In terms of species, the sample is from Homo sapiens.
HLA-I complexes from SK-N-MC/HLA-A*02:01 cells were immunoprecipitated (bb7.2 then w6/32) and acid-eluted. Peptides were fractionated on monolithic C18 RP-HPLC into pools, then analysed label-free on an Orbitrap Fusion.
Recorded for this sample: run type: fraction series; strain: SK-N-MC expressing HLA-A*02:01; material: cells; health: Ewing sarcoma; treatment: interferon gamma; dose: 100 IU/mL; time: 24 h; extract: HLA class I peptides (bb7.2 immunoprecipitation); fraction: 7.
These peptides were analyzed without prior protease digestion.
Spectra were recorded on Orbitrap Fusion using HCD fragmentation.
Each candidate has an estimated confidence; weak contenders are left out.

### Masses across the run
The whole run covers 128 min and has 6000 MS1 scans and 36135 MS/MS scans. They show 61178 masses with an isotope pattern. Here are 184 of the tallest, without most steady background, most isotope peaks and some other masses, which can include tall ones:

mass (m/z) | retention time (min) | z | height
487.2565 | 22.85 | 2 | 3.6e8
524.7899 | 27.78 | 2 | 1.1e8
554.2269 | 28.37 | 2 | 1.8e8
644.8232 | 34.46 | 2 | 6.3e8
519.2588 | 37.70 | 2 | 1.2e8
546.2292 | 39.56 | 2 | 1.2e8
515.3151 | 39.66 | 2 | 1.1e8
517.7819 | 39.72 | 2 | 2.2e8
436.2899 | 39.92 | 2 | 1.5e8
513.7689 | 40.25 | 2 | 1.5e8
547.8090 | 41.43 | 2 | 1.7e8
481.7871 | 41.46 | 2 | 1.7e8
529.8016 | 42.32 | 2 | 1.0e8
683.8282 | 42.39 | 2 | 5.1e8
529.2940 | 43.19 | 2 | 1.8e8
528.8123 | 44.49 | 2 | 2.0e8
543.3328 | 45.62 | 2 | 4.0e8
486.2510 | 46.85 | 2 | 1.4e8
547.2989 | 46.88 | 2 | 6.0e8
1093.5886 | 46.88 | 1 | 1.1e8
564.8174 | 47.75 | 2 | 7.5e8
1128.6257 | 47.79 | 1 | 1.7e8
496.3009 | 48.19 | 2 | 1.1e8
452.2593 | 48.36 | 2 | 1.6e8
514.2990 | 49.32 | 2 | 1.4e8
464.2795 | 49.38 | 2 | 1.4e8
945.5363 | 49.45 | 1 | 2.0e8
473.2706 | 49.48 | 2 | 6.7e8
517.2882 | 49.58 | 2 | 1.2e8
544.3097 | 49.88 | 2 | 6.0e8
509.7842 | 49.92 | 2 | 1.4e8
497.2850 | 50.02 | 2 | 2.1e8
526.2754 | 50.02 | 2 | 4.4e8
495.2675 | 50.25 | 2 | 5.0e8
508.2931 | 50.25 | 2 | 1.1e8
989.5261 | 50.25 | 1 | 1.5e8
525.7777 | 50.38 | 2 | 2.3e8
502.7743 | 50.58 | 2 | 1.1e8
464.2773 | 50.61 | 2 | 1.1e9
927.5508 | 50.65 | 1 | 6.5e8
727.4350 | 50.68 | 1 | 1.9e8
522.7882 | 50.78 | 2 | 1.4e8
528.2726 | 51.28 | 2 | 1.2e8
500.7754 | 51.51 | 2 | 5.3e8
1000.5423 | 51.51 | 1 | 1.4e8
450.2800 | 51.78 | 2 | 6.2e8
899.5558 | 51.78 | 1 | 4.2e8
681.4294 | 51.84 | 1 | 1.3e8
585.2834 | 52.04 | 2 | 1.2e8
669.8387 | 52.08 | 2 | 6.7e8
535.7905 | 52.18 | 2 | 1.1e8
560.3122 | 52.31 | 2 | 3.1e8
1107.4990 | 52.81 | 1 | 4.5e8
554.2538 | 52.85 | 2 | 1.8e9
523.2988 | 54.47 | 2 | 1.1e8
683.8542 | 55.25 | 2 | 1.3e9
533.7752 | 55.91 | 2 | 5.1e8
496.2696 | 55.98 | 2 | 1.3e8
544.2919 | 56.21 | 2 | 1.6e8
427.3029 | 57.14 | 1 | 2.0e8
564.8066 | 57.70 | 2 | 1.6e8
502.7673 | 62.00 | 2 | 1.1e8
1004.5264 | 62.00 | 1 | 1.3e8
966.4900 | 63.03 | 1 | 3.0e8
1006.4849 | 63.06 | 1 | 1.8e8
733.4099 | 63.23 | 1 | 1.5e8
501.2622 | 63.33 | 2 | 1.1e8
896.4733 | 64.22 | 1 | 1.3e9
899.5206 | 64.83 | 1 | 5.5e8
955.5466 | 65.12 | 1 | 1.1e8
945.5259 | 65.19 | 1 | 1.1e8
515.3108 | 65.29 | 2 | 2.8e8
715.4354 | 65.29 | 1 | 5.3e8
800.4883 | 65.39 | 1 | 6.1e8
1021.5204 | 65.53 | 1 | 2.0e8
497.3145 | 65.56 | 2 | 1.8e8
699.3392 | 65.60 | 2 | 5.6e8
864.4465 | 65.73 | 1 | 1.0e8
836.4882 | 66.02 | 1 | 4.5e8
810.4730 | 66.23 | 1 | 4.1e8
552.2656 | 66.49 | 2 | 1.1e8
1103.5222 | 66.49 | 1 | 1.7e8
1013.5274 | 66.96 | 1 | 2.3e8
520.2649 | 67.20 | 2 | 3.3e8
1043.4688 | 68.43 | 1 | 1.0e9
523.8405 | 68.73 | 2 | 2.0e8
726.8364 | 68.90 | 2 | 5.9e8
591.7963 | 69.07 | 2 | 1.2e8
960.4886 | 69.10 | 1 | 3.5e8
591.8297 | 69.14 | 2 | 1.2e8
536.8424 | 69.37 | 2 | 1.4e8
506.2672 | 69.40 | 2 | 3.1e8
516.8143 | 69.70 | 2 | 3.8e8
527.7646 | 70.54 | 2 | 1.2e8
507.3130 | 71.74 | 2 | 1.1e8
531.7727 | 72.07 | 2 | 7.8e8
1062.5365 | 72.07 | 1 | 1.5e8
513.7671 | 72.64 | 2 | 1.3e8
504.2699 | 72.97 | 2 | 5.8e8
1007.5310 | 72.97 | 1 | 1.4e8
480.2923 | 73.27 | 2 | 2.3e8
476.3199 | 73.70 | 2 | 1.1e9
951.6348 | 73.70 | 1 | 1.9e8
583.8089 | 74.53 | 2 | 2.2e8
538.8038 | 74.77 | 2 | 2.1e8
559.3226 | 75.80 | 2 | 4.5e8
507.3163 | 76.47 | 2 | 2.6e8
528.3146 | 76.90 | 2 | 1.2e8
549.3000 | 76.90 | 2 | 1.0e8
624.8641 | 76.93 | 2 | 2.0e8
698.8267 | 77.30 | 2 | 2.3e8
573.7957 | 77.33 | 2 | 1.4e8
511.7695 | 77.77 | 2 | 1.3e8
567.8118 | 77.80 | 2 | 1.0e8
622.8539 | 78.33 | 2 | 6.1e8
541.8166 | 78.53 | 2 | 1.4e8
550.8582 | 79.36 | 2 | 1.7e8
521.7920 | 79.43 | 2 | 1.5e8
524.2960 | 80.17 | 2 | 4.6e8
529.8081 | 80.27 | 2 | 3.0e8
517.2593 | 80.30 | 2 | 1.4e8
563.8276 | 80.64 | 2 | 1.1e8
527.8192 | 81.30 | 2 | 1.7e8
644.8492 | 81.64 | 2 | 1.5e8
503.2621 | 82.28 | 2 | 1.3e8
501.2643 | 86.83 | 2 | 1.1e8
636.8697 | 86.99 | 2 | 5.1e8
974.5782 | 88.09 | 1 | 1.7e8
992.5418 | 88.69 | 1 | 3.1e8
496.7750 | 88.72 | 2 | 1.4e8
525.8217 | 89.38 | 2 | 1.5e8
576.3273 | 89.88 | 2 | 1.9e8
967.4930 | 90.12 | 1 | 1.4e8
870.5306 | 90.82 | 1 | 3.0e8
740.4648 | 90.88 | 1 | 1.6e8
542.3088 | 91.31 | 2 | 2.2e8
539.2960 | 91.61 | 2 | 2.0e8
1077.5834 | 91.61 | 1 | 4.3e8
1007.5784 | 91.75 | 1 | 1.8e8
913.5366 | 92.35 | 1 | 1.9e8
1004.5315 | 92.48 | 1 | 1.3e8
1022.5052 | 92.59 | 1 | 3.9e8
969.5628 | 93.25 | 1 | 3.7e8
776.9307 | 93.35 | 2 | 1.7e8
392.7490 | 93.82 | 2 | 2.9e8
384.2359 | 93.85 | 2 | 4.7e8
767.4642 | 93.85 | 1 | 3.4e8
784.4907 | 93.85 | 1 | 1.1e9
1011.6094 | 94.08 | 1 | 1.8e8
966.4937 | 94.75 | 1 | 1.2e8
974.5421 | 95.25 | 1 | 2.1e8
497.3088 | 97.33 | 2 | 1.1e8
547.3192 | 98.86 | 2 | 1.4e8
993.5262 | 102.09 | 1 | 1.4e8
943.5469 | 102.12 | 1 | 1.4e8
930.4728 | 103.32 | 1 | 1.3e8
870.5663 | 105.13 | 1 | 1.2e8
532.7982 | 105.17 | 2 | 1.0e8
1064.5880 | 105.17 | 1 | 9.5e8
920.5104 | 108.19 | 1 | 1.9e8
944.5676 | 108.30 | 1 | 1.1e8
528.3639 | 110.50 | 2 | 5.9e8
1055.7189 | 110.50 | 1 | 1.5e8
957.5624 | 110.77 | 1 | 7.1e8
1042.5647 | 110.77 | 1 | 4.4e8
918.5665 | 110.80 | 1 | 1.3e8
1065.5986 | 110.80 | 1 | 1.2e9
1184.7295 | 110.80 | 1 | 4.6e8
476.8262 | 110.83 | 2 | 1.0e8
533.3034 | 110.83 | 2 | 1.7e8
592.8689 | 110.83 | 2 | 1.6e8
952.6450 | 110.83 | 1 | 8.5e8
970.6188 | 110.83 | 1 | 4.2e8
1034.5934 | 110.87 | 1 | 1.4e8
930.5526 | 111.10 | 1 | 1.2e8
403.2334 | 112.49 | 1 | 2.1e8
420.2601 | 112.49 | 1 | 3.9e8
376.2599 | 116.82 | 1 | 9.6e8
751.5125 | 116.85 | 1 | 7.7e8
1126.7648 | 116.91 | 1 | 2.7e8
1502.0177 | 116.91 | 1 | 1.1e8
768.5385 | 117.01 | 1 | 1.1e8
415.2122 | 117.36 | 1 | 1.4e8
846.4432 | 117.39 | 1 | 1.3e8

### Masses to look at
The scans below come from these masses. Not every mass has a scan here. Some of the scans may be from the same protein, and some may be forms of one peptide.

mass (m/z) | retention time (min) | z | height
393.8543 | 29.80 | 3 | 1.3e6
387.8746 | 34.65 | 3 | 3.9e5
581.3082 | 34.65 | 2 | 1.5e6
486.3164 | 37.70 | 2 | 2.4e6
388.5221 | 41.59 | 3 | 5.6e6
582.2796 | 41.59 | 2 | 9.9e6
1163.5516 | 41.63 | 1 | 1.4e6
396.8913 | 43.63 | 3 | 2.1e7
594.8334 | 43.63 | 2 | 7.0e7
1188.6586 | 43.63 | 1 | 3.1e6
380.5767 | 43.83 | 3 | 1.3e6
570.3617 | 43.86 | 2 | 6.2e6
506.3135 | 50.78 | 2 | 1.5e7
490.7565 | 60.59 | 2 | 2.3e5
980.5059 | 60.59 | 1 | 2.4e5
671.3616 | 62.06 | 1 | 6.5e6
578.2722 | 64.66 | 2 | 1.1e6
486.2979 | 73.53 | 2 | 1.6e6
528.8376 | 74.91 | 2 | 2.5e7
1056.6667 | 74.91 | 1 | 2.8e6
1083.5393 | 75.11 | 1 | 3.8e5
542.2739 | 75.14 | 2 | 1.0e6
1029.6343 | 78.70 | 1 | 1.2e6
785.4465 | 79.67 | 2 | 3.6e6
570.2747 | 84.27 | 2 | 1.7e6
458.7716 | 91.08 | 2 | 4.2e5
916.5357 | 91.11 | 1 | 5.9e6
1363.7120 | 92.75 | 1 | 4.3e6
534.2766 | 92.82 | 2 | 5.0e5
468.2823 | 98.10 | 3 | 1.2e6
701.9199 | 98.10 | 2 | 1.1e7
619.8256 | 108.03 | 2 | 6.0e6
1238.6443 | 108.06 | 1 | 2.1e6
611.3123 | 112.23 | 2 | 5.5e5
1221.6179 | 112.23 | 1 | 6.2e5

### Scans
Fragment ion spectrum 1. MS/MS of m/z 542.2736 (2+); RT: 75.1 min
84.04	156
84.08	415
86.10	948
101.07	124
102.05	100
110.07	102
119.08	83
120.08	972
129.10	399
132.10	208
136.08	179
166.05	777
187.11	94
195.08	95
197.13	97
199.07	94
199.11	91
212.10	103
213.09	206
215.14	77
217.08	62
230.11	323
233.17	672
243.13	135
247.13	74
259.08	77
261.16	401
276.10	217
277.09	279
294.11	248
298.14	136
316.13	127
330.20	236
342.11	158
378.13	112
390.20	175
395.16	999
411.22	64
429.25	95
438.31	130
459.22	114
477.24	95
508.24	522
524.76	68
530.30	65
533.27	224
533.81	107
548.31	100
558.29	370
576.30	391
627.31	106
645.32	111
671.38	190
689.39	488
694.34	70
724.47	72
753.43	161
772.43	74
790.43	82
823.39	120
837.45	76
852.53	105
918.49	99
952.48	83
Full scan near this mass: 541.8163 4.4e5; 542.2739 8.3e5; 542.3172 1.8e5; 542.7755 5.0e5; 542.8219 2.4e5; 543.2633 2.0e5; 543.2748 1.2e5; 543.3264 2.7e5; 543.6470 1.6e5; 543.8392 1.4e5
Peak assignments: y1 166.05; y2 294.11; y3 395.16; y4 508.24; y6 694.34; y7 823.39; b2 261.16; b3 390.20; b4 477.24; b5 576.30; b6 689.39; b7 790.43; b8 918.49; y2-CH4SO 230.11; y2-H2O 276.10; y2-NH3 277.09; y3-NH3 378.13; b4-H2O 459.22; b5-H2O 558.29; b6-H2O 671.38; b7-H2O 772.43; a2 233.17; a5 548.31; precursor-H2O++ 533.27; internal-SV 187.11; internal-IT-H2O 197.13; internal-ES-H2O 199.07; internal-IT 215.14; internal-ES 217.08; internal-LE 243.13; imm. E-H2O 84.04; imm. L/I 86.10; imm. Q 101.07; imm. E 102.05; imm. F 120.08
Interpretation: FLESVITQM[Oxidation], 99%
Source protein: Exportin-5 (XPO5, Q9HAV4)

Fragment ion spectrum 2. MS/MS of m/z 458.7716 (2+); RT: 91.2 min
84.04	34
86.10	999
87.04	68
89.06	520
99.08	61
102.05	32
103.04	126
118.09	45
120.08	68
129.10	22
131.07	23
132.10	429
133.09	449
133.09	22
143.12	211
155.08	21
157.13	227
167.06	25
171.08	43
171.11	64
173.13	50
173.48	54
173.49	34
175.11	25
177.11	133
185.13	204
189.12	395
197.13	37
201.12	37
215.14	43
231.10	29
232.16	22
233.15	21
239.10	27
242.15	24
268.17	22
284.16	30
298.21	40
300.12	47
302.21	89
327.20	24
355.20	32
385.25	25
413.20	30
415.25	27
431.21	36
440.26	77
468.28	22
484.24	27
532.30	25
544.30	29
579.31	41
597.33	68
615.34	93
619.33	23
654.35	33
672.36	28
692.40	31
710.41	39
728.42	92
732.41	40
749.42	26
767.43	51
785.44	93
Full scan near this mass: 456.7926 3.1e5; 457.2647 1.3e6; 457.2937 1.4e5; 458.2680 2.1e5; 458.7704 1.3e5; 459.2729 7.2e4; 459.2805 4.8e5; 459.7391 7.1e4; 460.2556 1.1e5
Peak assignments: y1 132.10; y2 189.12; y3 302.21; y5 532.30; y6 619.33; y7 732.41; b2 185.13; b3 298.21; b4 385.25; b6 615.34; b7 728.42; b8 785.44; y2-H2O 171.11; b5-H2O 468.28; b6-H2O 597.33; b7-H2O 710.41; b8-H2O 767.43; a2 157.13; internal-LS-CO 173.13; internal-LS 201.12; internal-TE 231.10; internal-LLST 415.25; internal-LSTE 431.21; imm. E-H2O 84.04; imm. L/I 86.10; imm. E 102.05
Interpretation: ALLSTEIGL, 99%
Source protein: Sulfate transporter (SLC26A2, P50443)

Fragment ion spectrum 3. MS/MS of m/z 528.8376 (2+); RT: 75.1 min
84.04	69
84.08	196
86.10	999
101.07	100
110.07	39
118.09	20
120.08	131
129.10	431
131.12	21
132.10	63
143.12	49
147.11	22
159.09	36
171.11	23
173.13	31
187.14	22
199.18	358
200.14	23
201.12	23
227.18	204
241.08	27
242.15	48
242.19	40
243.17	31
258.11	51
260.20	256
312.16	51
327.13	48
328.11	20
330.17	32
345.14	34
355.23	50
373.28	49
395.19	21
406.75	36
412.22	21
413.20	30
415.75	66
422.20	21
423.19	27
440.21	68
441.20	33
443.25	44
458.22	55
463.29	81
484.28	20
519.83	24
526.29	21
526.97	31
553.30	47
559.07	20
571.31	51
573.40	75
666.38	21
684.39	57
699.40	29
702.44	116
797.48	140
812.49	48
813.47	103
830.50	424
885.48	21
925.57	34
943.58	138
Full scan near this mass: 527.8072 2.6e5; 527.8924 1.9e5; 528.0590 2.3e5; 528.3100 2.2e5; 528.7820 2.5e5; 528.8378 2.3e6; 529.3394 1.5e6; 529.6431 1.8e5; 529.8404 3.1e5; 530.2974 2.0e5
Peak assignments: y1 132.10; y2 260.20; y3 373.28; y5 573.40; y6 702.44; y7 830.50; y7++ 415.75; y8 943.58; b2 227.18; b3 355.23; b4 484.28; b5 571.31; b6 684.39; b7 797.48; b8 925.57; b8++ 463.29; y2-H2O 242.19; y2-NH3 243.17; y7-H2O 812.49; y7-NH3 813.47; y7-H2O++ 406.75; b5-H2O 553.30; b6-H2O 666.38; a2 199.18; precursor-H2O++ 519.83; internal-SL-CO 173.13; internal-SL 201.12; internal-LQ 242.15; internal-QE 258.11; internal-ESL-H2O 312.16; internal-QES-H2O 327.13; internal-ESL 330.17; internal-QES 345.14; internal-ESLI 443.25; internal-LQES 458.22; imm. E-H2O 84.04; imm. K-NH3 84.08; imm. L/I 86.10; imm. Q 101.07
Interpretation: ILQESLIKL, 99%
Source protein: Myotubularin-related protein 9 (MTMR9, Q96QG7)

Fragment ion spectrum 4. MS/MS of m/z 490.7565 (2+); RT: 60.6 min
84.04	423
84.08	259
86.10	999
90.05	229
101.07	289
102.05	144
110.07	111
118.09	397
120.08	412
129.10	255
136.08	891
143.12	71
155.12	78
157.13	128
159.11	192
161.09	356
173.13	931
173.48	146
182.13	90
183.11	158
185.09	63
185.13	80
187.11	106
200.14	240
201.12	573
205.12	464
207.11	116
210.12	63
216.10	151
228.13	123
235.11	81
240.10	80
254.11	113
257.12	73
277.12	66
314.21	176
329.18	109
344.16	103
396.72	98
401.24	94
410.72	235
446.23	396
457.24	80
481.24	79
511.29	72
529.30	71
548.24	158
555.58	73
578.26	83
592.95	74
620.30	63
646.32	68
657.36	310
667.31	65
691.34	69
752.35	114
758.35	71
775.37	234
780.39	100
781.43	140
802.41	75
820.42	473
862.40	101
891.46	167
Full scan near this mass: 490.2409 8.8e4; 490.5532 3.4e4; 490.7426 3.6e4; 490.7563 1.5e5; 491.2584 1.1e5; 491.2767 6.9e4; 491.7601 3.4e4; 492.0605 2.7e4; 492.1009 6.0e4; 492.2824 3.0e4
Peak assignments: y1 90.05; y2 161.09; y6 667.31; y7 780.39; b2 201.12; b3 314.21; b4 401.24; b5 529.30; b6 657.36; b7 820.42; b8 891.46; b2-H2O 183.11; b5-H2O 511.29; b7-H2O 802.41; a2 173.13; internal-YA-CO 207.11; internal-SQ 216.10; internal-YA 235.11; internal-QQ 257.12; internal-LSQ 329.18; internal-SQQ 344.16; internal-LSQQ 457.24; imm. Q-NH3 84.04; imm. L/I 86.10; imm. Q 101.07; imm. Y 136.08
Interpretation: SLLSQQYAA, 99%
Source protein: Protein LSM14 homolog B (LSM14B, Q9BX40)

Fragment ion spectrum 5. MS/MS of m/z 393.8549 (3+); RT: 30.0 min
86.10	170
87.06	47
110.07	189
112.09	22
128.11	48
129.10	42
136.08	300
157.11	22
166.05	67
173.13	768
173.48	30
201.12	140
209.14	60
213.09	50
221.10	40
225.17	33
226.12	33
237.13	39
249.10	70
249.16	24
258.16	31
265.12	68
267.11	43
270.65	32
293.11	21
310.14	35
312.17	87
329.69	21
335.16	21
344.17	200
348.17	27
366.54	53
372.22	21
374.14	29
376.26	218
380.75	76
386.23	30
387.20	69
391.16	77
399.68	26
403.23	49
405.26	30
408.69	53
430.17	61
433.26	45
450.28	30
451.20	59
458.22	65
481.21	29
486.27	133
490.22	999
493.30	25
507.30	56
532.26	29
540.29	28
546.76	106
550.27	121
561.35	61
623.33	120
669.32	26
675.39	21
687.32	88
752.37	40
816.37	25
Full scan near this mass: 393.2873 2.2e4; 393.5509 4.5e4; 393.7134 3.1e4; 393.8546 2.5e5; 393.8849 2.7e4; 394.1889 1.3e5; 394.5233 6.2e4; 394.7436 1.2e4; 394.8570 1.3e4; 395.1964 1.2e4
Peak assignments: y1 166.05; y3 451.20; y4 550.27; y5 687.32; y5++ 344.17; y6 816.37; y6++ 408.69; y7++ 490.22; y8++ 546.76; b2 201.12; y2-CH4SO 258.16; y3-CH4SO 387.20; y4-CH4SO 486.27; y4-H2O 532.26; y5-CH4SO 623.33; y5-H2O 669.32; y5-CH4SO++ 312.17; y5-H2O++ 335.16; y6-CH4SO 752.37; y6-H2O++ 399.68; y7-CH4SO++ 458.22; y7-H2O++ 481.21; a2 173.13; internal-HV-CO 209.14; internal-HV 237.13; internal-EH-H2O 249.10; internal-YE-CO 265.12; internal-EH 267.11; internal-YE 293.11; internal-YEH 430.17; imm. L/I 86.10; imm. H 110.07; imm. R-NH3 112.09; imm. Y 136.08
Interpretation: SLYEHVERM[Oxidation], 99%
Source protein: Pleckstrin homology domain-containing family M member 1 (PLEKHM1, Q9Y4G2)
Apparently also in the isolation window: RLYKNIPQM[Oxidation] (3+), giving y3 391.16; b3 433.26; b4 561.35; b5 675.39

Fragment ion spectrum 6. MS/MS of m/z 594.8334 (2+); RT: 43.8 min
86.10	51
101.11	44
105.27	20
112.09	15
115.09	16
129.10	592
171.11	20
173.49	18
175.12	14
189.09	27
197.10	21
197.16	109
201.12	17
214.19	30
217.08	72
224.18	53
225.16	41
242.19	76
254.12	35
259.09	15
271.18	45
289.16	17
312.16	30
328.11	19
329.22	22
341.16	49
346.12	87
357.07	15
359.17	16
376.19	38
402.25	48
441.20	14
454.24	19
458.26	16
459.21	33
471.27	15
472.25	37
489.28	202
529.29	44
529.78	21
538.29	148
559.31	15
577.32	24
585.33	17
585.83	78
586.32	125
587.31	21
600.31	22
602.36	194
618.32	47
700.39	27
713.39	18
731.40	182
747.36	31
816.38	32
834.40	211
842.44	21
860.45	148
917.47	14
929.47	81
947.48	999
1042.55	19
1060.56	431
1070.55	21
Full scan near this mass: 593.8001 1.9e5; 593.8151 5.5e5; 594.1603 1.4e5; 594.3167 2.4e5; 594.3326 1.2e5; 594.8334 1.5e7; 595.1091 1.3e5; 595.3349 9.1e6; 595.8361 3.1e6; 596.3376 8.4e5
Peak assignments: y4 402.25; y5 489.28; y6 602.36; y7 731.40; y8 860.45; y9 947.48; y10 1060.56; b2 242.19; b3 329.22; b4 458.26; b5 587.31; b6 700.39; b10++ 529.29; y2-NH3 271.18; y5-H2O 471.27; y5-NH3 472.25; y6-NH3 585.33; y7-H2O 713.39; y8-H2O 842.44; y9-H2O 929.47; y10-H2O 1042.55; b2-H2O 224.18; b2-NH3 225.16; a1 101.11; a2 214.19; a5 559.31; precursor-H2O++ 585.83; precursor-NH3++ 586.32; internal-SE-CO 189.09; internal-LS 201.12; internal-SE 217.08; internal-EE 259.09; internal-SEE-H2O 328.11; internal-SEE 346.12; internal-LSEE 459.21; imm. L/I 86.10; imm. R-NH3 112.09
Interpretation: KLSEELSGGRL, 99%
Source protein: Actin-related protein 3 (ACTR3, P61158)

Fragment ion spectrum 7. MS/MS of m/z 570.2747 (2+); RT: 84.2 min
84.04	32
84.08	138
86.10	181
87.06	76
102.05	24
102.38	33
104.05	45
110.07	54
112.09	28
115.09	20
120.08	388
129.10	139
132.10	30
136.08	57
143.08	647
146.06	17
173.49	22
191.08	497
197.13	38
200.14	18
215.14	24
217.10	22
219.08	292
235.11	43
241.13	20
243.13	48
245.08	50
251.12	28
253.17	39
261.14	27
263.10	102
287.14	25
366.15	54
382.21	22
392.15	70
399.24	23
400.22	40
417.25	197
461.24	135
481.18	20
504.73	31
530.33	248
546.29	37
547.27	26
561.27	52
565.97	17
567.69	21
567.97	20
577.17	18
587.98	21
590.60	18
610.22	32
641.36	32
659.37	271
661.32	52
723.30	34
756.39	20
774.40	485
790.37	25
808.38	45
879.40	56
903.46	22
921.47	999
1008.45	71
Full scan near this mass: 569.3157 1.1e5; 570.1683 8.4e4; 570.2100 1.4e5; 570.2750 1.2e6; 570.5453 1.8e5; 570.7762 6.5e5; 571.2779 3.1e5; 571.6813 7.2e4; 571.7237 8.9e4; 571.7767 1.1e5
Peak assignments: y1 132.10; y2 261.14; y3 417.25; y4 530.33; y5 659.37; y6 774.40; y7 921.47; y7++ 461.24; b2 219.08; b3 366.15; b4 481.18; b5 610.22; b6 723.30; b7 879.40; b8 1008.45; b8++ 504.73; y2-H2O 243.13; y3-H2O 399.24; y3-NH3 400.22; y5-H2O 641.36; y6-H2O 756.39; y7-H2O 903.46; a2 191.08; precursor-H2O++ 561.27; internal-FD-CO 235.11; internal-DE 245.08; internal-FD 263.10; internal-FDE 392.15; imm. E-H2O 84.04; imm. L/I 86.10; imm. E 102.05; imm. M 104.05; imm. R-NH3 112.09; imm. F 120.08
Interpretation: SMFDEIREI, 99%
Source protein: 5-hydroxytryptamine receptor 3B (HTR3B, O95264)

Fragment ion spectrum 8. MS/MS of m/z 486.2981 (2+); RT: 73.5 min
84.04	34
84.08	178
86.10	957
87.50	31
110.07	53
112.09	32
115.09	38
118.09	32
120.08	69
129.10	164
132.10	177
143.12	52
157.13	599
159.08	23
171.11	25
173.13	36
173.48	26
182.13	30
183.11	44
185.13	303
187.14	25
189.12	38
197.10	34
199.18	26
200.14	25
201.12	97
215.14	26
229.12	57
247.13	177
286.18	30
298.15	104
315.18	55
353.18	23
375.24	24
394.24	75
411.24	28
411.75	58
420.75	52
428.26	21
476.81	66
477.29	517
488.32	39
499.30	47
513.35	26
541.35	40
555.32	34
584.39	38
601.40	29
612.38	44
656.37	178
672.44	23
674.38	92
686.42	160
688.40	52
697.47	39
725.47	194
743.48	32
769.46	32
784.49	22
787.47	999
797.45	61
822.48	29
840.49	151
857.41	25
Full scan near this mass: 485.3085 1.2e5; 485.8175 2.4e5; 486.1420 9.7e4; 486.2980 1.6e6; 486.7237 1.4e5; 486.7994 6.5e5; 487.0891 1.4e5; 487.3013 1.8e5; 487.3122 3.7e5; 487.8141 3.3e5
Peak assignments: y1 132.10; y2 247.13; y6 686.42; y7 787.47; y7++ 394.24; b2 185.13; b3 286.18; b5 499.30; b6 612.38; b7 725.47; b8 840.49; b8++ 420.75; y2-H2O 229.12; y7-H2O 769.46; b8-H2O 822.48; b8-H2O++ 411.75; a2 157.13; a6 584.39; a7 697.47; precursor-H2O++ 477.29; internal-TG 159.08; internal-LT-CO 187.14; internal-LT 215.14; internal-TGR 315.18; internal-LTGR 428.26; imm. L/I 86.10; imm. R-NH3 112.09
Interpretation: ALTGRILDL, 99%
Source protein: Aryl hydrocarbon receptor nuclear translocator (ARNT, P27540)

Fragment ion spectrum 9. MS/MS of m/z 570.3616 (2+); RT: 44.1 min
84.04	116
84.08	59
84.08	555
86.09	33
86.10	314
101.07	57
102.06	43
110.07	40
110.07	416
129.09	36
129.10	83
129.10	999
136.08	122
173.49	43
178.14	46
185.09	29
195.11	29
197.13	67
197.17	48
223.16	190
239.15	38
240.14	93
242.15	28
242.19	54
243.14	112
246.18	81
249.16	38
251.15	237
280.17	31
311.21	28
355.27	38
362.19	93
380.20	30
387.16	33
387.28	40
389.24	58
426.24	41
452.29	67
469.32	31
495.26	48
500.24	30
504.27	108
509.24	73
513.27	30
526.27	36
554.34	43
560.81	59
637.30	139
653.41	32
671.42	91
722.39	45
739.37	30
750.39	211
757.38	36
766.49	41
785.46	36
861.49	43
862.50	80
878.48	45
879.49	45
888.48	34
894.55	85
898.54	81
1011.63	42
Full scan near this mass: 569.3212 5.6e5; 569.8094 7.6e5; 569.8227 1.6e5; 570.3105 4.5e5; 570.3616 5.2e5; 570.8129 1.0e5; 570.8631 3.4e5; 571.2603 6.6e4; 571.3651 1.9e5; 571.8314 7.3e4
Peak assignments: y2 246.18; y6 671.42; y7 785.46; y8 898.54; y9 1011.63; b2 242.19; b3 355.27; b4 469.32; b6 653.41; b7 766.49; b8 894.55; b4-NH3 452.29; imm. Q-NH3 84.04; imm. K-NH3 84.08; imm. L/I 86.10; imm. Q 101.07
Interpretation: KLLNPSLQKV, 99%
Source protein: Exportin-5 (XPO5, Q9HAV4)
Apparently also in the isolation window: HLEEQLKEI (2+), giving b2 251.15; b3 380.20; y3 389.24; b4 509.24; b5 637.30; b6 750.39; b7 878.48; y7 888.48

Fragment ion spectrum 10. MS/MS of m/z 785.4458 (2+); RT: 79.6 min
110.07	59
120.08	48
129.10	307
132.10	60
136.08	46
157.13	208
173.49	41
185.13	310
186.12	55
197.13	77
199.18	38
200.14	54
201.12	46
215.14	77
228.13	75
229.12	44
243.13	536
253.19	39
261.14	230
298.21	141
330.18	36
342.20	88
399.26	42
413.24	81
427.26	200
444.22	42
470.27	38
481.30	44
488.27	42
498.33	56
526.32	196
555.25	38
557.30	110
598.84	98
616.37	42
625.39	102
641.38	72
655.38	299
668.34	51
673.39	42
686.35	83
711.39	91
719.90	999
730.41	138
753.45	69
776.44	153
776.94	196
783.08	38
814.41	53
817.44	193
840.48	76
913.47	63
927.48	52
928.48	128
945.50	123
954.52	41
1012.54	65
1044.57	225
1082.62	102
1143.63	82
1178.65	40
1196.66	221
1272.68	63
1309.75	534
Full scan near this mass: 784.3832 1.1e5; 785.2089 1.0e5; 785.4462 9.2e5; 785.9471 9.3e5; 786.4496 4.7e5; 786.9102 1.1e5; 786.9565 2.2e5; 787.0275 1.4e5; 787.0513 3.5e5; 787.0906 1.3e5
Peak assignments: y1 132.10; y2 261.14; y4 488.27; y5 616.37; y6 673.39; y7 730.41; y8 817.44; y9 945.50; y10 1044.57; y11 1143.63; y12 1272.68; b2 185.13; b3 298.21; b4 427.26; b5 526.32; b6 625.39; b7 753.45; b8 840.48; b10 954.52; b11 1082.62; b12 1196.66; b12++ 598.84; b13 1309.75; b13++ 655.38; b14++ 719.90; y2-H2O 243.13; y9-H2O 927.48; y9-NH3 928.48; b12-H2O 1178.65; b14-NH3++ 711.39; a2 157.13; a4 399.26; a5 498.33; precursor-H2O++ 776.44; precursor-NH3++ 776.94; internal-GK 186.12; internal-VQ-CO 200.14; internal-EV-CO 201.12; internal-VQ 228.13; internal-EV 229.12; internal-SGGK 330.18; internal-LEV 342.20
Interpretation: ALLEVVQSGGKNIEL, 99%
Source protein: Proteasome subunit alpha type-7 (PSMA7, O14818) (or a close relative)

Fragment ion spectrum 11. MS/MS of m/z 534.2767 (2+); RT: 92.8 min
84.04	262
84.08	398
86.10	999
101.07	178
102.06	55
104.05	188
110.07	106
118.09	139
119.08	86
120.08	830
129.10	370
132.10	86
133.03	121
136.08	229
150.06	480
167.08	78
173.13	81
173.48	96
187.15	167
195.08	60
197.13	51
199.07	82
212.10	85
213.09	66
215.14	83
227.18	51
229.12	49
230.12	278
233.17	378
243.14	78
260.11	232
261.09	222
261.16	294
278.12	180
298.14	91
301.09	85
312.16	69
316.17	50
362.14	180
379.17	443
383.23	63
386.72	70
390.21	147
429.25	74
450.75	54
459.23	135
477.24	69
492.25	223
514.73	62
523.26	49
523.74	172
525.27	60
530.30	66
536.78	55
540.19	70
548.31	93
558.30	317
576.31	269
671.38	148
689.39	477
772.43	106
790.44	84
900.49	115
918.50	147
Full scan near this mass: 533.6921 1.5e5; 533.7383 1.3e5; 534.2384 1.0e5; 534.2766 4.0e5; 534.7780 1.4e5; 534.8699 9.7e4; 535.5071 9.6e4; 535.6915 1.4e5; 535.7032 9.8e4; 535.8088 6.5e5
Relative to scan 1, the neutral mass is about 15.99 Da lighter. The peaks in common include scan 1's b2, b3, b4, b5, b6, b7 and b8. Shifted by that mass: that scan's y1 to 150.06, y2 to 278.12, y3 to 379.17, y4 to 492.25.
Peak assignments: y1 150.06; y2 278.12; y3 379.17; y4 492.25; b2 261.16; b3 390.21; b4 477.24; b5 576.31; b6 689.39; b7 790.44; b8 918.50; y2-H2O 260.11; y2-NH3 261.09; y3-NH3 362.14; b4-H2O 459.23; b5-H2O 558.30; b6-H2O 671.38; b7-H2O 772.43; b8-H2O 900.49; a2 233.17; a5 548.31; precursor-H2O++ 525.27; internal-IT-CO 187.15; internal-IT-H2O 197.13; internal-TQ-H2O 212.10; internal-IT 215.14; internal-TQ 230.12; internal-LE 243.14; imm. E-H2O 84.04; imm. L/I 86.10; imm. Q 101.07; imm. E 102.06; imm. M 104.05; imm. F 120.08
Interpretation: FLESVITQM, 99%
Source protein: Exportin-5 (XPO5, Q9HAV4)

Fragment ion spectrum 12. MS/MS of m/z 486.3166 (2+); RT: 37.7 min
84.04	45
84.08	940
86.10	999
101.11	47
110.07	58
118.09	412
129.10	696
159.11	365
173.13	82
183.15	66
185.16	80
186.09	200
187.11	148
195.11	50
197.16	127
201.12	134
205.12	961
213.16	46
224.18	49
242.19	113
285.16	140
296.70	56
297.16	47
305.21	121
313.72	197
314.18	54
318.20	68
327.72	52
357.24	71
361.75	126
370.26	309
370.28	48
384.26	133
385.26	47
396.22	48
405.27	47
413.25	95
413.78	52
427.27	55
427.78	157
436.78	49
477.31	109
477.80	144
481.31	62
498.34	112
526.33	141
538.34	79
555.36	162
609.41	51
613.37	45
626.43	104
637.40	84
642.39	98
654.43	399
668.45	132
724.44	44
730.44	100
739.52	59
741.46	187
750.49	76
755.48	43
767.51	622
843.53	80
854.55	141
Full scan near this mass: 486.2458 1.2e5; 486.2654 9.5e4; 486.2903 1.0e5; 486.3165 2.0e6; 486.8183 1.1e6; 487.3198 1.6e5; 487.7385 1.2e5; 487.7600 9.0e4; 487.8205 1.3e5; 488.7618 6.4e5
Peak assignments: y1 118.09; y2 205.12; y3 318.20; y7 730.44; y8 843.53; b2 242.19; b3 370.28; b5 555.36; b6 654.43; b6++ 327.72; b7 767.51; b7++ 384.26; b8 854.55; b8++ 427.78; y2-H2O 187.11; b2-H2O 224.18; b5-NH3 538.34; b6-NH3 637.40; b7-NH3 750.49; a1 101.11; a6 626.43; a7 739.52; precursor-H2O++ 477.31; precursor-NH3++ 477.80; internal-LS-CO 173.13; internal-VL-CO 185.16; internal-GQ 186.09; internal-LS 201.12; internal-VL 213.16; internal-GQV 285.16; internal-KGQ 314.18; internal-KGQV 413.25; internal-LKGQ 427.27; imm. Q-NH3 84.04; imm. K-NH3 84.08; imm. L/I 86.10
Interpretation: KLKGQVLSV, 99%
Source protein: Aryl hydrocarbon receptor nuclear translocator (ARNT, P27540) (or a close relative)

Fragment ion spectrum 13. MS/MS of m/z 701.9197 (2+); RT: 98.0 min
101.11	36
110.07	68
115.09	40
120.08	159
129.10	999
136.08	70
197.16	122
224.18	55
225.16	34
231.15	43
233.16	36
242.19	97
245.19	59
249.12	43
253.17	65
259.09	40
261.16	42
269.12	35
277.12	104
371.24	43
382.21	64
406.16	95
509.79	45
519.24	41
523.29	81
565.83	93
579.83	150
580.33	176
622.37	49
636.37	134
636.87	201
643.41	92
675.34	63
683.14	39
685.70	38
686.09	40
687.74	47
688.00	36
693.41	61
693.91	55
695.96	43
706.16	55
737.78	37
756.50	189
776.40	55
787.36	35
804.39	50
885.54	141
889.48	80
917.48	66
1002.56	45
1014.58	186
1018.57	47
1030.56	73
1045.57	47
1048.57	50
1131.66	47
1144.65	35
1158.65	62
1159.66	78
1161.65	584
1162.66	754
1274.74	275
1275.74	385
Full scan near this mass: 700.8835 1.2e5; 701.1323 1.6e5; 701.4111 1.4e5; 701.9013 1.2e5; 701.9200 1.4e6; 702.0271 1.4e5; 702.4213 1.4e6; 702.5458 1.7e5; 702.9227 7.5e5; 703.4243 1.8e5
Peak assignments: y2 245.19; y5 643.41; y6 756.50; y7 885.54; y8 1014.58; y9 1161.65; y10 1274.74; b2 242.19; b8 1045.57; b8++ 523.29; b9 1158.65; b9++ 579.83; b10++ 636.37; b2-H2O 224.18; b2-NH3 225.16; b3-H2O 371.24; a1 101.11; internal-FEE 406.16; internal-LFEE 519.24; imm. F 120.08; b9++ iso1 580.33; b10++ iso1 636.87; b9 iso1 1159.66; y9 iso1 1162.66; y10 iso1 1275.74
Interpretation: KLFEEIREILL, 99%
Source protein: T-complex protein 11-like protein 2 (TCP11L2, Q8N4U5)

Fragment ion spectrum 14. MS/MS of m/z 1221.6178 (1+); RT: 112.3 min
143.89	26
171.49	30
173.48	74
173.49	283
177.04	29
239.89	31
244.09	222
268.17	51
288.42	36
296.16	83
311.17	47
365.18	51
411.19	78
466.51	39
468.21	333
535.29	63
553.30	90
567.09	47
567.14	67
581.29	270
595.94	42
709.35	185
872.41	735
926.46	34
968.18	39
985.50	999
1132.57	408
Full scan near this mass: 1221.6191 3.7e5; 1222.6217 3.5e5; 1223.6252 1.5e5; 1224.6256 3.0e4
Peak assignments: y8 926.46; b3 296.16; b4 411.19; b5 468.21; b6 581.29; b7 709.35; b8 872.41; b9 985.50; b10 1132.57; a3 268.17; a6 553.30; internal-ADG 244.09
Interpretation: [Gln->pyro-Glu]-QLADGLQYIFA, 99%
Source protein: Pre-mRNA-processing-splicing factor 8 (PRPF8, Q6P2Q9)

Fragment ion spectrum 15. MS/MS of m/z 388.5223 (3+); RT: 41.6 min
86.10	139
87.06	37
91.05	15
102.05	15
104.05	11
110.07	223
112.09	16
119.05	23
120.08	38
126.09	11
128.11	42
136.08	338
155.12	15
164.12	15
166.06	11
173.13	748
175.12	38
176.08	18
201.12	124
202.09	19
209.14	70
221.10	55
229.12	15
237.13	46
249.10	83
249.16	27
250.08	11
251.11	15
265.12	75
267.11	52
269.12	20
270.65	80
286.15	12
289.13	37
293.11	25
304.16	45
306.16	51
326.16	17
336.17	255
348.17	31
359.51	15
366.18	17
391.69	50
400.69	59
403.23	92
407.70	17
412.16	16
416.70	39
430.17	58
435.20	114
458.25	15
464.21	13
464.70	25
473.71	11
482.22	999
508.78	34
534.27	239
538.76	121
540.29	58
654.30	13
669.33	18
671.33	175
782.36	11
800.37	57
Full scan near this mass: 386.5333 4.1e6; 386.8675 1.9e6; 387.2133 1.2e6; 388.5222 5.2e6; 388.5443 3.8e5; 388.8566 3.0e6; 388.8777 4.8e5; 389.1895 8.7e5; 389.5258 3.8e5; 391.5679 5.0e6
Against scan 5, this peptide measures about 16.00 Da lighter. The peaks in common include scan 5's b2. Moved by the same mass, divided by the ion's charge: scan 5's y3 to 435.20, y4 to 534.27, y5 to 671.33, y5++ to 336.17, y6 to 800.37.
Peak assignments: y2 306.16; y3 435.20; y4 534.27; y5 671.33; y5++ 336.17; y6 800.37; y6++ 400.69; y7++ 482.22; y8++ 538.76; y8+++ 359.51; b2 201.12; y2-NH3 289.13; y5-NH3 654.30; y6-H2O 782.36; y6-H2O++ 391.69; y7-NH3++ 473.71; a2 173.13; internal-HV-CO 209.14; internal-VE 229.12; internal-HV 237.13; internal-EH-H2O 249.10; internal-YE-CO 265.12; internal-EH 267.11; internal-ER 286.15; internal-YE 293.11; internal-EHV-H2O 348.17; internal-EHV 366.18; internal-YEH-H2O 412.16; internal-YEH 430.17; imm. L/I 86.10; imm. E 102.05; imm. M 104.05; imm. H 110.07; imm. R-NH3 112.09; imm. Y 136.08
Interpretation: SLYEHVERM, 99%
Source protein: Pleckstrin homology domain-containing family M member 1 (PLEKHM1, Q9Y4G2)

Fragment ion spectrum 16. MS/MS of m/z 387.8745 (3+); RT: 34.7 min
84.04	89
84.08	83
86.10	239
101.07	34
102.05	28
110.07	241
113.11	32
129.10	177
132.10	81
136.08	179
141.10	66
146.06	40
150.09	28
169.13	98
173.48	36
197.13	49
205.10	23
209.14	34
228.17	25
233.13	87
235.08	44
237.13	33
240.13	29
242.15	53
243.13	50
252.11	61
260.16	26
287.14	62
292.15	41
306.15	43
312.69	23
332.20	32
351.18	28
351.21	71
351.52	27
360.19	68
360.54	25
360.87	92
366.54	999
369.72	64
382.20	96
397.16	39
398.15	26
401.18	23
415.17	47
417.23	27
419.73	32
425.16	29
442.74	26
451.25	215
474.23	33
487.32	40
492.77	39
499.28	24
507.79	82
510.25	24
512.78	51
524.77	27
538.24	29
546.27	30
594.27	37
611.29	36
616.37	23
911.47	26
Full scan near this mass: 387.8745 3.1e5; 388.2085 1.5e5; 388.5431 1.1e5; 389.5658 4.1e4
Peak assignments: y1 132.10; y2 260.16; y4 487.32; y5++ 312.69; y6++ 369.72; y7++ 451.25; y8++ 507.79; y2-H2O 242.15; y2-NH3 243.13; y7-NH3++ 442.74; b2-CH4SO 197.13; b3-CH4SO 360.19; b4-CH4SO 474.23; b5-CH4SO 611.29; a2 233.13; precursor-CH4SO+++ 366.54; precursor-NH3+++ 382.20; internal-NHV 351.18; internal-YNH 415.17; imm. Q-NH3 84.04; imm. K-NH3 84.08; imm. L/I 86.10; imm. Q 101.07; imm. H 110.07; imm. Y 136.08
Interpretation: M[Oxidation]LYNHVKQL, 99%
Source protein: Exportin-5 (XPO5, Q9HAV4)

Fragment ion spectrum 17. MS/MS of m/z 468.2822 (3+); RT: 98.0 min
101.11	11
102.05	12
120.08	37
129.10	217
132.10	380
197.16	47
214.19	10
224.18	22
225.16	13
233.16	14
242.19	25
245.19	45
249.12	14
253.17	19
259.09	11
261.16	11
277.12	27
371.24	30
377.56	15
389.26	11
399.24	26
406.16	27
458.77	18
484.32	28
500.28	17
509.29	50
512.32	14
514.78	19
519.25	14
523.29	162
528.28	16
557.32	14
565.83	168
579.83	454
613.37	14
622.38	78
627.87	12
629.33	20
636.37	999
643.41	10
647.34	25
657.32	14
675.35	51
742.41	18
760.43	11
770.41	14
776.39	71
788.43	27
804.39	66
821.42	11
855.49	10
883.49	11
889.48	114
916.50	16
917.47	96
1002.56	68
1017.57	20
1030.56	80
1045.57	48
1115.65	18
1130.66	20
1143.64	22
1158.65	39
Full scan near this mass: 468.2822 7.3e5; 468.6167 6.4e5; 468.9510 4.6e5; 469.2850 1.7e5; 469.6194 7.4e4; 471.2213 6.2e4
The same neutral mass as scan 13, at another charge and at about the same time. Recurring here: that scan's b2, b8, b8++, b9, b9++, b10++, y2 and y5.
Peak assignments: y1 132.10; y2 245.19; y5 643.41; b2 242.19; b3 389.26; b5 647.34; b6 760.43; b7++ 458.77; b8 1045.57; b8++ 523.29; b9 1158.65; b9++ 579.83; b10++ 636.37; y9-H2O 1143.64; b2-H2O 224.18; b2-NH3 225.16; b3-H2O 371.24; b4-H2O 500.28; b5-H2O 629.33; b6-H2O 742.41; b8-NH3++ 514.78; a1 101.11; a2 214.19; a8 1017.57; a9 1130.66; internal-LF-CO 233.16; internal-FE-CO 249.12; internal-EE 259.09; internal-LF 261.16; internal-FE 277.12; internal-EIR 399.24; internal-FEE 406.16; internal-IREI 512.32; internal-LFEE 519.25; internal-EEIR 528.28; imm. E 102.05; imm. F 120.08
Interpretation: KLFEEIREILL, 99%
Source protein: T-complex protein 11-like protein 2 (TCP11L2, Q8N4U5)

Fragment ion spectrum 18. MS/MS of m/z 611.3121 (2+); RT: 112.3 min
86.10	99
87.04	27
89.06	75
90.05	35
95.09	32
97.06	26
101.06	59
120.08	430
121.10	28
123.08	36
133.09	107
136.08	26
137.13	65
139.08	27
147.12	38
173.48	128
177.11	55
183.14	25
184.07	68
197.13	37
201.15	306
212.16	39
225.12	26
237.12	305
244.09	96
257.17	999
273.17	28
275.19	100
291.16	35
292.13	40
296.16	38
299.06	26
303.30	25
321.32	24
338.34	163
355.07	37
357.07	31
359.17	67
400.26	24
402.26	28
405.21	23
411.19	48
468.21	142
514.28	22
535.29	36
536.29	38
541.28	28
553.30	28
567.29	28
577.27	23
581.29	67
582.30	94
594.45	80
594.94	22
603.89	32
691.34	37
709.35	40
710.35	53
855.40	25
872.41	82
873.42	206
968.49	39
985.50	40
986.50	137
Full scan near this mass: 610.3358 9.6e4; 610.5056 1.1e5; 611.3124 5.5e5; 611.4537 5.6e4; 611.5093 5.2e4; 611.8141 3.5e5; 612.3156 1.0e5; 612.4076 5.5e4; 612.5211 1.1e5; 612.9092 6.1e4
Same neutral mass as scan 14, at another charge and at about the same time. The peaks in common include that scan's b3, b4, b5, b6, b7, b8 and b9.
Peak assignments: y1 90.05; y2 237.12; b2 225.12; b3 296.16; b4 411.19; b5 468.21; b6 581.29; b7 709.35; b8 872.41; b9 985.50; b7-H2O 691.34; a2 197.13; a6 553.30; internal-ADG 244.09; internal-LQY 405.21; imm. L/I 86.10; imm. F 120.08; imm. Y 136.08
Interpretation: [Gln->pyro-Glu]-QLADGLQYIFA, 99%
Source protein: Pre-mRNA-processing-splicing factor 8 (PRPF8, Q6P2Q9)

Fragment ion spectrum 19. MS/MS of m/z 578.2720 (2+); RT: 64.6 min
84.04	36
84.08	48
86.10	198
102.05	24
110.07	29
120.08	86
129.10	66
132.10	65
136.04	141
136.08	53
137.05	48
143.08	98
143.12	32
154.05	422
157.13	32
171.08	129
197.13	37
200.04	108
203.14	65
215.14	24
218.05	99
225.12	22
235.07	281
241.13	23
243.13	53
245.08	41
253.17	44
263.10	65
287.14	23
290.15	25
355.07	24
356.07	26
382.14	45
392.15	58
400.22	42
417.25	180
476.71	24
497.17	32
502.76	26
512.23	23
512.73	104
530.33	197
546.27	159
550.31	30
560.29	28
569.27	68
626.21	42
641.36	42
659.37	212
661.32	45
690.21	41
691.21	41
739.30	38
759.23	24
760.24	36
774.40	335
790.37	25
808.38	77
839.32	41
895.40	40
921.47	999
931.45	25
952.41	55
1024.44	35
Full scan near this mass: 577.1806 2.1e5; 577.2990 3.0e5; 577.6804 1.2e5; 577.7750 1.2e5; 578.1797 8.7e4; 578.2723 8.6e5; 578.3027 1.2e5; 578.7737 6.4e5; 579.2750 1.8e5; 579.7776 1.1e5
Against scan 7, the neutral mass is about 15.99 Da heavier. Shared peaks include scan 7's y1, y3, y4, y5, y6 and y7. Moved by the same mass: that scan's b2 to 235.07, b3 to 382.14, b4 to 497.17, b5 to 626.21, b6 to 739.30.
Peak assignments: y1 132.10; y3 417.25; y4 530.33; y5 659.37; y6 774.40; y7 921.47; b2 235.07; b3 382.14; b4 497.17; b5 626.21; b6 739.30; b7 895.40; b8 1024.44; b8++ 512.73; y2-H2O 243.13; y3-NH3 400.22; y5-H2O 641.36; b2-CH4SO 171.08; precursor-CH4SO++ 546.27; precursor-H2O++ 569.27; internal-DE 245.08; internal-FD 263.10; internal-FDE 392.15; imm. E-H2O 84.04; imm. L/I 86.10; imm. E 102.05; imm. F 120.08
Interpretation: SM[Oxidation]FDEIREI, 99%
Source protein: 5-hydroxytryptamine receptor 3B (HTR3B, O95264)

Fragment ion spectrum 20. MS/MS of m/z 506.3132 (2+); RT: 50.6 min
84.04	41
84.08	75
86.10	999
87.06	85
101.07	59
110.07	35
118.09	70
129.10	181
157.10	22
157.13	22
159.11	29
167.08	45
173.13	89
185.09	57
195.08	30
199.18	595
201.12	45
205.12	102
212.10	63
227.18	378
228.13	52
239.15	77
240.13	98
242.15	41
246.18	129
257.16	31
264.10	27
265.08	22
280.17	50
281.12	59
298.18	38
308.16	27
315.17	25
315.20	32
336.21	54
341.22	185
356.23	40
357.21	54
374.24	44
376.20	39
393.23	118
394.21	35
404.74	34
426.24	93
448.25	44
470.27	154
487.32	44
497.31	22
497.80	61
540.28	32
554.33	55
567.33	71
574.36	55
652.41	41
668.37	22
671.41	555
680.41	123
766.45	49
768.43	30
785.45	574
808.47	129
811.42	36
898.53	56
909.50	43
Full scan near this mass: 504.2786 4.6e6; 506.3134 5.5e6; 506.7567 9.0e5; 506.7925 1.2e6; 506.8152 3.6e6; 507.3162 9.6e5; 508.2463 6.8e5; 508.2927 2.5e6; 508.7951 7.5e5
Against scan 9, this peptide measures about 128.10 Da lighter. Shared peaks include scan 9's y2, y6, y7 and y8. Shifted by that mass: scan 9's b3 to 227.18 (b2 here), b4 to 341.22 (b3 here), b8 to 766.45 (b7 here).
Peak assignments: y1 118.09; y2 246.18; y3 374.24; y4 487.32; y5 574.36; y6 671.41; y6++ 336.21; y7 785.45; y7++ 393.23; y8 898.53; b2 227.18; b3 341.22; b7 766.45; y3-H2O 356.23; y3-NH3 357.21; y7-NH3 768.43; a2 199.18; precursor-H2O++ 497.31; precursor-NH3++ 497.80; internal-PS-CO 157.10; internal-PS-H2O 167.08; internal-SL-CO 173.13; internal-PS 185.09; internal-SL 201.12; internal-NP 212.10; internal-LN 228.13; internal-LQ 242.15; internal-QK 257.16; internal-PSL-H2O 280.17; internal-PSL 298.18; internal-PSLQ 426.24; internal-PSLQK 554.33; imm. Q-NH3 84.04; imm. K-NH3 84.08; imm. L/I 86.10; imm. N 87.06; imm. Q 101.07
Interpretation: LLNPSLQKV, 99%
Source protein: Exportin-5 (XPO5, Q9HAV4)

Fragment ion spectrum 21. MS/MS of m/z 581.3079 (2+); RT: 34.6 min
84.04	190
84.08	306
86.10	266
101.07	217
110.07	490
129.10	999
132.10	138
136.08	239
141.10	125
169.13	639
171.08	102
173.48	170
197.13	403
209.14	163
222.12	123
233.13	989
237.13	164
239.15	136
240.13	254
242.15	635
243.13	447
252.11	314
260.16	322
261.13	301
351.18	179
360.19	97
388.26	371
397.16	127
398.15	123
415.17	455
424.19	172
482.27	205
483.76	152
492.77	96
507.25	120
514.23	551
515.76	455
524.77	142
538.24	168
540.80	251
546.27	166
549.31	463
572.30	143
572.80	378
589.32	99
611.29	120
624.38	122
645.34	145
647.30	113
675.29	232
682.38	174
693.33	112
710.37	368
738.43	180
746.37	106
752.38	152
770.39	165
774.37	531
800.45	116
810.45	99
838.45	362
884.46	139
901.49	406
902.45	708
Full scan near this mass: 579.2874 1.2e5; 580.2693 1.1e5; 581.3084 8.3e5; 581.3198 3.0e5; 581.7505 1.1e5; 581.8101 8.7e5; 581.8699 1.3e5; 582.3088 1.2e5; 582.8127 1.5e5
Peak assignments: y1 132.10; y2 260.16; y3 388.26; y5 624.38; y6 738.43; y7 901.49; b2 261.13; b3 424.19; b4 538.24; b5 675.29; b6 774.37; b7 902.45; b8++ 515.76; y2-H2O 242.15; y2-NH3 243.13; b2-CH4SO 197.13; b3-CH4SO 360.19; b5-CH4SO 611.29; b8-NH3++ 507.25; a2 233.13; a5 647.30; a6 746.37; precursor-H2O++ 572.30; precursor-NH3++ 572.80; internal-HV-CO 209.14; internal-HV 237.13; internal-NH 252.11; internal-NHV 351.18; internal-YNH 415.17; imm. Q-NH3 84.04; imm. K-NH3 84.08; imm. L/I 86.10; imm. Q 101.07; imm. H 110.07; imm. Y 136.08
Interpretation: M[Oxidation]LYNHVKQL, 99%
Source protein: Exportin-5 (XPO5, Q9HAV4)

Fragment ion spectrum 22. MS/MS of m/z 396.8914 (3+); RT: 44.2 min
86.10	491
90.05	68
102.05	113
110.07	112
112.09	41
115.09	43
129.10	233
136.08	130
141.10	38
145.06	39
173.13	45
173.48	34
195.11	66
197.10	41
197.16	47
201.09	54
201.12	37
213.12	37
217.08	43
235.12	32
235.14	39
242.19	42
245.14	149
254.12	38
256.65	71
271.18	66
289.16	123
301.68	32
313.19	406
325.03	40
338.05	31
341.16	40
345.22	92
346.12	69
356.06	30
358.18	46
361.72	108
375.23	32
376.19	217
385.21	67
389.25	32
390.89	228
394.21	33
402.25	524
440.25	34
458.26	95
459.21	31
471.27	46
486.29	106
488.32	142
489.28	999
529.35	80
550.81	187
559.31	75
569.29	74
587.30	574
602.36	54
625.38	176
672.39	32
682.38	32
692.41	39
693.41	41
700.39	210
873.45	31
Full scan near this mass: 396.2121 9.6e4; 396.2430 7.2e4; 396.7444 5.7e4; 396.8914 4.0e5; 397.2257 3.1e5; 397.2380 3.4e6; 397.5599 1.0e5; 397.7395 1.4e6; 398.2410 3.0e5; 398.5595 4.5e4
Same neutral mass as scan 6, in a different charge state and at about the same time. Recurring here: that scan's b2, b4, b5, b6, y4, y5 and y6.
Peak assignments: y3 345.22; y4 402.25; y5 489.28; y5++ 245.14; y6 602.36; y6++ 301.68; b2 242.19; b4 458.26; b5 587.30; b6 700.39; b7++ 394.21; y2-NH3 271.18; y5-H2O 471.27; b4-H2O 440.25; b5-H2O 569.29; b6-H2O 682.38; a5 559.31; a6 672.39; precursor-H2O+++ 390.89; internal-SG 145.06; internal-LS-CO 173.13; internal-LS 201.12; internal-SE 217.08; internal-SEE 346.12; internal-SGGR 358.18; internal-LSEE 459.21; imm. L/I 86.10; imm. E 102.05; imm. R-NH3 112.09
Interpretation: KLSEELSGGRL, 99%
Source protein: Actin-related protein 3 (ACTR3, P61158)

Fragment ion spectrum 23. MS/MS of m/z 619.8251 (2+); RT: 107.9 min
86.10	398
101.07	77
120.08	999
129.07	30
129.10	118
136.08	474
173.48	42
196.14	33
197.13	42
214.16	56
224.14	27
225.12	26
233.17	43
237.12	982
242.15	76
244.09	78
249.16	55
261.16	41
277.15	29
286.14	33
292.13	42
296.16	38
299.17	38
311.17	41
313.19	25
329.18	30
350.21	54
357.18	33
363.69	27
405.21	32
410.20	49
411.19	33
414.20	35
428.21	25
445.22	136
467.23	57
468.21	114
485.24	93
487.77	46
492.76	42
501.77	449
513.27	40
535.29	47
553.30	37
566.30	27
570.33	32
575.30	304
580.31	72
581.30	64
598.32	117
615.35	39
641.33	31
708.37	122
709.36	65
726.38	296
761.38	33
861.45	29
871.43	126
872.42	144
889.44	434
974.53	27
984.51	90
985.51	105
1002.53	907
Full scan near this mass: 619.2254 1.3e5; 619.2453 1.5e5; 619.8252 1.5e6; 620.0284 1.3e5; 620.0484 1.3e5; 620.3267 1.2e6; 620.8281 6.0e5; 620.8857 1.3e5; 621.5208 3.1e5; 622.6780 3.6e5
Compared with scan 14, this peptide measures about 17.03 Da heavier. Moved by the same mass: that scan's b3 to 313.19, b4 to 428.21, b5 to 485.24, b6 to 598.32, b7 to 726.38.
Peak assignments: y2 237.12; y3 350.21; y4 513.27; y5 641.33; b2 242.15; b3 313.19; b4 428.21; b5 485.24; b6 598.32; b7 726.38; b8 889.44; b9 1002.53; b2-H2O 224.14; b2-NH3 225.12; b3-NH3 296.16; b4-H2O 410.20; b4-NH3 411.19; b5-H2O 467.23; b5-NH3 468.21; b6-H2O 580.31; b6-NH3 581.30; b7-H2O 708.37; b7-NH3 709.36; b8-H2O 871.43; b8-NH3 872.42; b9-H2O 984.51; b9-NH3 985.51; a1 101.07; a2 214.16; a6 570.33; a8 861.45; a9 974.53; internal-IF-CO 233.17; internal-ADG 244.09; internal-YI-CO 249.16; internal-IF 261.16; internal-YI 277.15; internal-DGL 286.14; internal-QY 292.13; internal-GLQ 299.17; internal-LADG 357.18; internal-LQY 405.21; internal-DGLQ 414.20; imm. L/I 86.10; imm. F 120.08; imm. Y 136.08
Interpretation: QLADGLQYIFA, 99%
Source protein: Pre-mRNA-processing-splicing factor 8 (PRPF8, Q6P2Q9)

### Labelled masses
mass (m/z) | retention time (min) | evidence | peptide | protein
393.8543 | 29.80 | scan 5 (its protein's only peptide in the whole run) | SLYEHVERM[Oxidation] | PLEKHM1 (rests on one peptide)
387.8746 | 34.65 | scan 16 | M[Oxidation]LYNHVKQL | XPO5
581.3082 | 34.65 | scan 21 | M[Oxidation]LYNHVKQL | XPO5
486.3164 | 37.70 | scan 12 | KLKGQVLSV | ARNT (or a close relative)
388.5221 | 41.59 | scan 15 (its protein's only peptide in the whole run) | SLYEHVERM | PLEKHM1 (rests on one peptide)
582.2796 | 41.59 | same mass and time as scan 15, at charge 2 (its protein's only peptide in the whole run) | SLYEHVERM | PLEKHM1 (rests on one peptide)
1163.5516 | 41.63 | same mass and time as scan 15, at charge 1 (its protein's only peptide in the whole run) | SLYEHVERM | PLEKHM1 (rests on one peptide)
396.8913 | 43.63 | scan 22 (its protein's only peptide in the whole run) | KLSEELSGGRL | ACTR3 (rests on one peptide)
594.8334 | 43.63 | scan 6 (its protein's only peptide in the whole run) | KLSEELSGGRL | ACTR3 (rests on one peptide)
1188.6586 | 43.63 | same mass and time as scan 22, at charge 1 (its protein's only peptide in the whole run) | KLSEELSGGRL | ACTR3 (rests on one peptide)
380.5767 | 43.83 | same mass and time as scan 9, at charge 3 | KLLNPSLQKV | XPO5
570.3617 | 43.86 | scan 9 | KLLNPSLQKV | XPO5
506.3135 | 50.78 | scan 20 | LLNPSLQKV | XPO5
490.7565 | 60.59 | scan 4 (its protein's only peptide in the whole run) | SLLSQQYAA | LSM14B (rests on one peptide)
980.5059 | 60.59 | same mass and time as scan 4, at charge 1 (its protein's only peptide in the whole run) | SLLSQQYAA | LSM14B (rests on one peptide)
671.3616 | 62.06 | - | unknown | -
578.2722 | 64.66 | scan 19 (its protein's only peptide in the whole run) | SM[Oxidation]FDEIREI | HTR3B (rests on one peptide)
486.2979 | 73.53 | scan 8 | ALTGRILDL | ARNT
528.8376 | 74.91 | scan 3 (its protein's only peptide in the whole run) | ILQESLIKL | MTMR9 (rests on one peptide)
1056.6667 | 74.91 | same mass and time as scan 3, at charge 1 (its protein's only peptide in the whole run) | ILQESLIKL | MTMR9 (rests on one peptide)
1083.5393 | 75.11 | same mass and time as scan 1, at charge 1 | FLESVITQM[Oxidation] | XPO5
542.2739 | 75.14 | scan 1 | FLESVITQM[Oxidation] | XPO5
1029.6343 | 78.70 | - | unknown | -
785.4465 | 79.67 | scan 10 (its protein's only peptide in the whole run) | ALLEVVQSGGKNIEL | PSMA7 (or a close relative) (rests on one peptide)
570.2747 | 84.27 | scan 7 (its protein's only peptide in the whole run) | SMFDEIREI | HTR3B (rests on one peptide)
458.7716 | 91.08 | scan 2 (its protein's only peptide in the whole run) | ALLSTEIGL | SLC26A2 (rests on one peptide)
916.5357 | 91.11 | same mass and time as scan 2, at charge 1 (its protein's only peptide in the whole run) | ALLSTEIGL | SLC26A2 (rests on one peptide)
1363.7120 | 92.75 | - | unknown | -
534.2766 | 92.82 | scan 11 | FLESVITQM | XPO5
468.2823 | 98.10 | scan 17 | KLFEEIREILL | TCP11L2
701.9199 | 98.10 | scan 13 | KLFEEIREILL | TCP11L2
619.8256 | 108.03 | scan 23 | QLADGLQYIFA | PRPF8
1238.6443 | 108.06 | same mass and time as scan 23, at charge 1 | QLADGLQYIFA | PRPF8
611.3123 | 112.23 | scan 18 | [Gln->pyro-Glu]-QLADGLQYIFA | PRPF8
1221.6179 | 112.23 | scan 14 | [Gln->pyro-Glu]-QLADGLQYIFA | PRPF8

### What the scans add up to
- Scans 1, 9, 11, 16, 20 and 21: 4 peptides of Exportin-5 (XPO5, Q9HAV4). These scans cover residues 509-517, 625-633 and 1132-1141 of its 1204 residues.
- Scans 8 and 12: 2 peptides of Aryl hydrocarbon receptor nuclear translocator (ARNT, P27540). These scans cover residues 231-239 and 417-425 of its 789 residues. 1 of the peptides could also come from a close relative.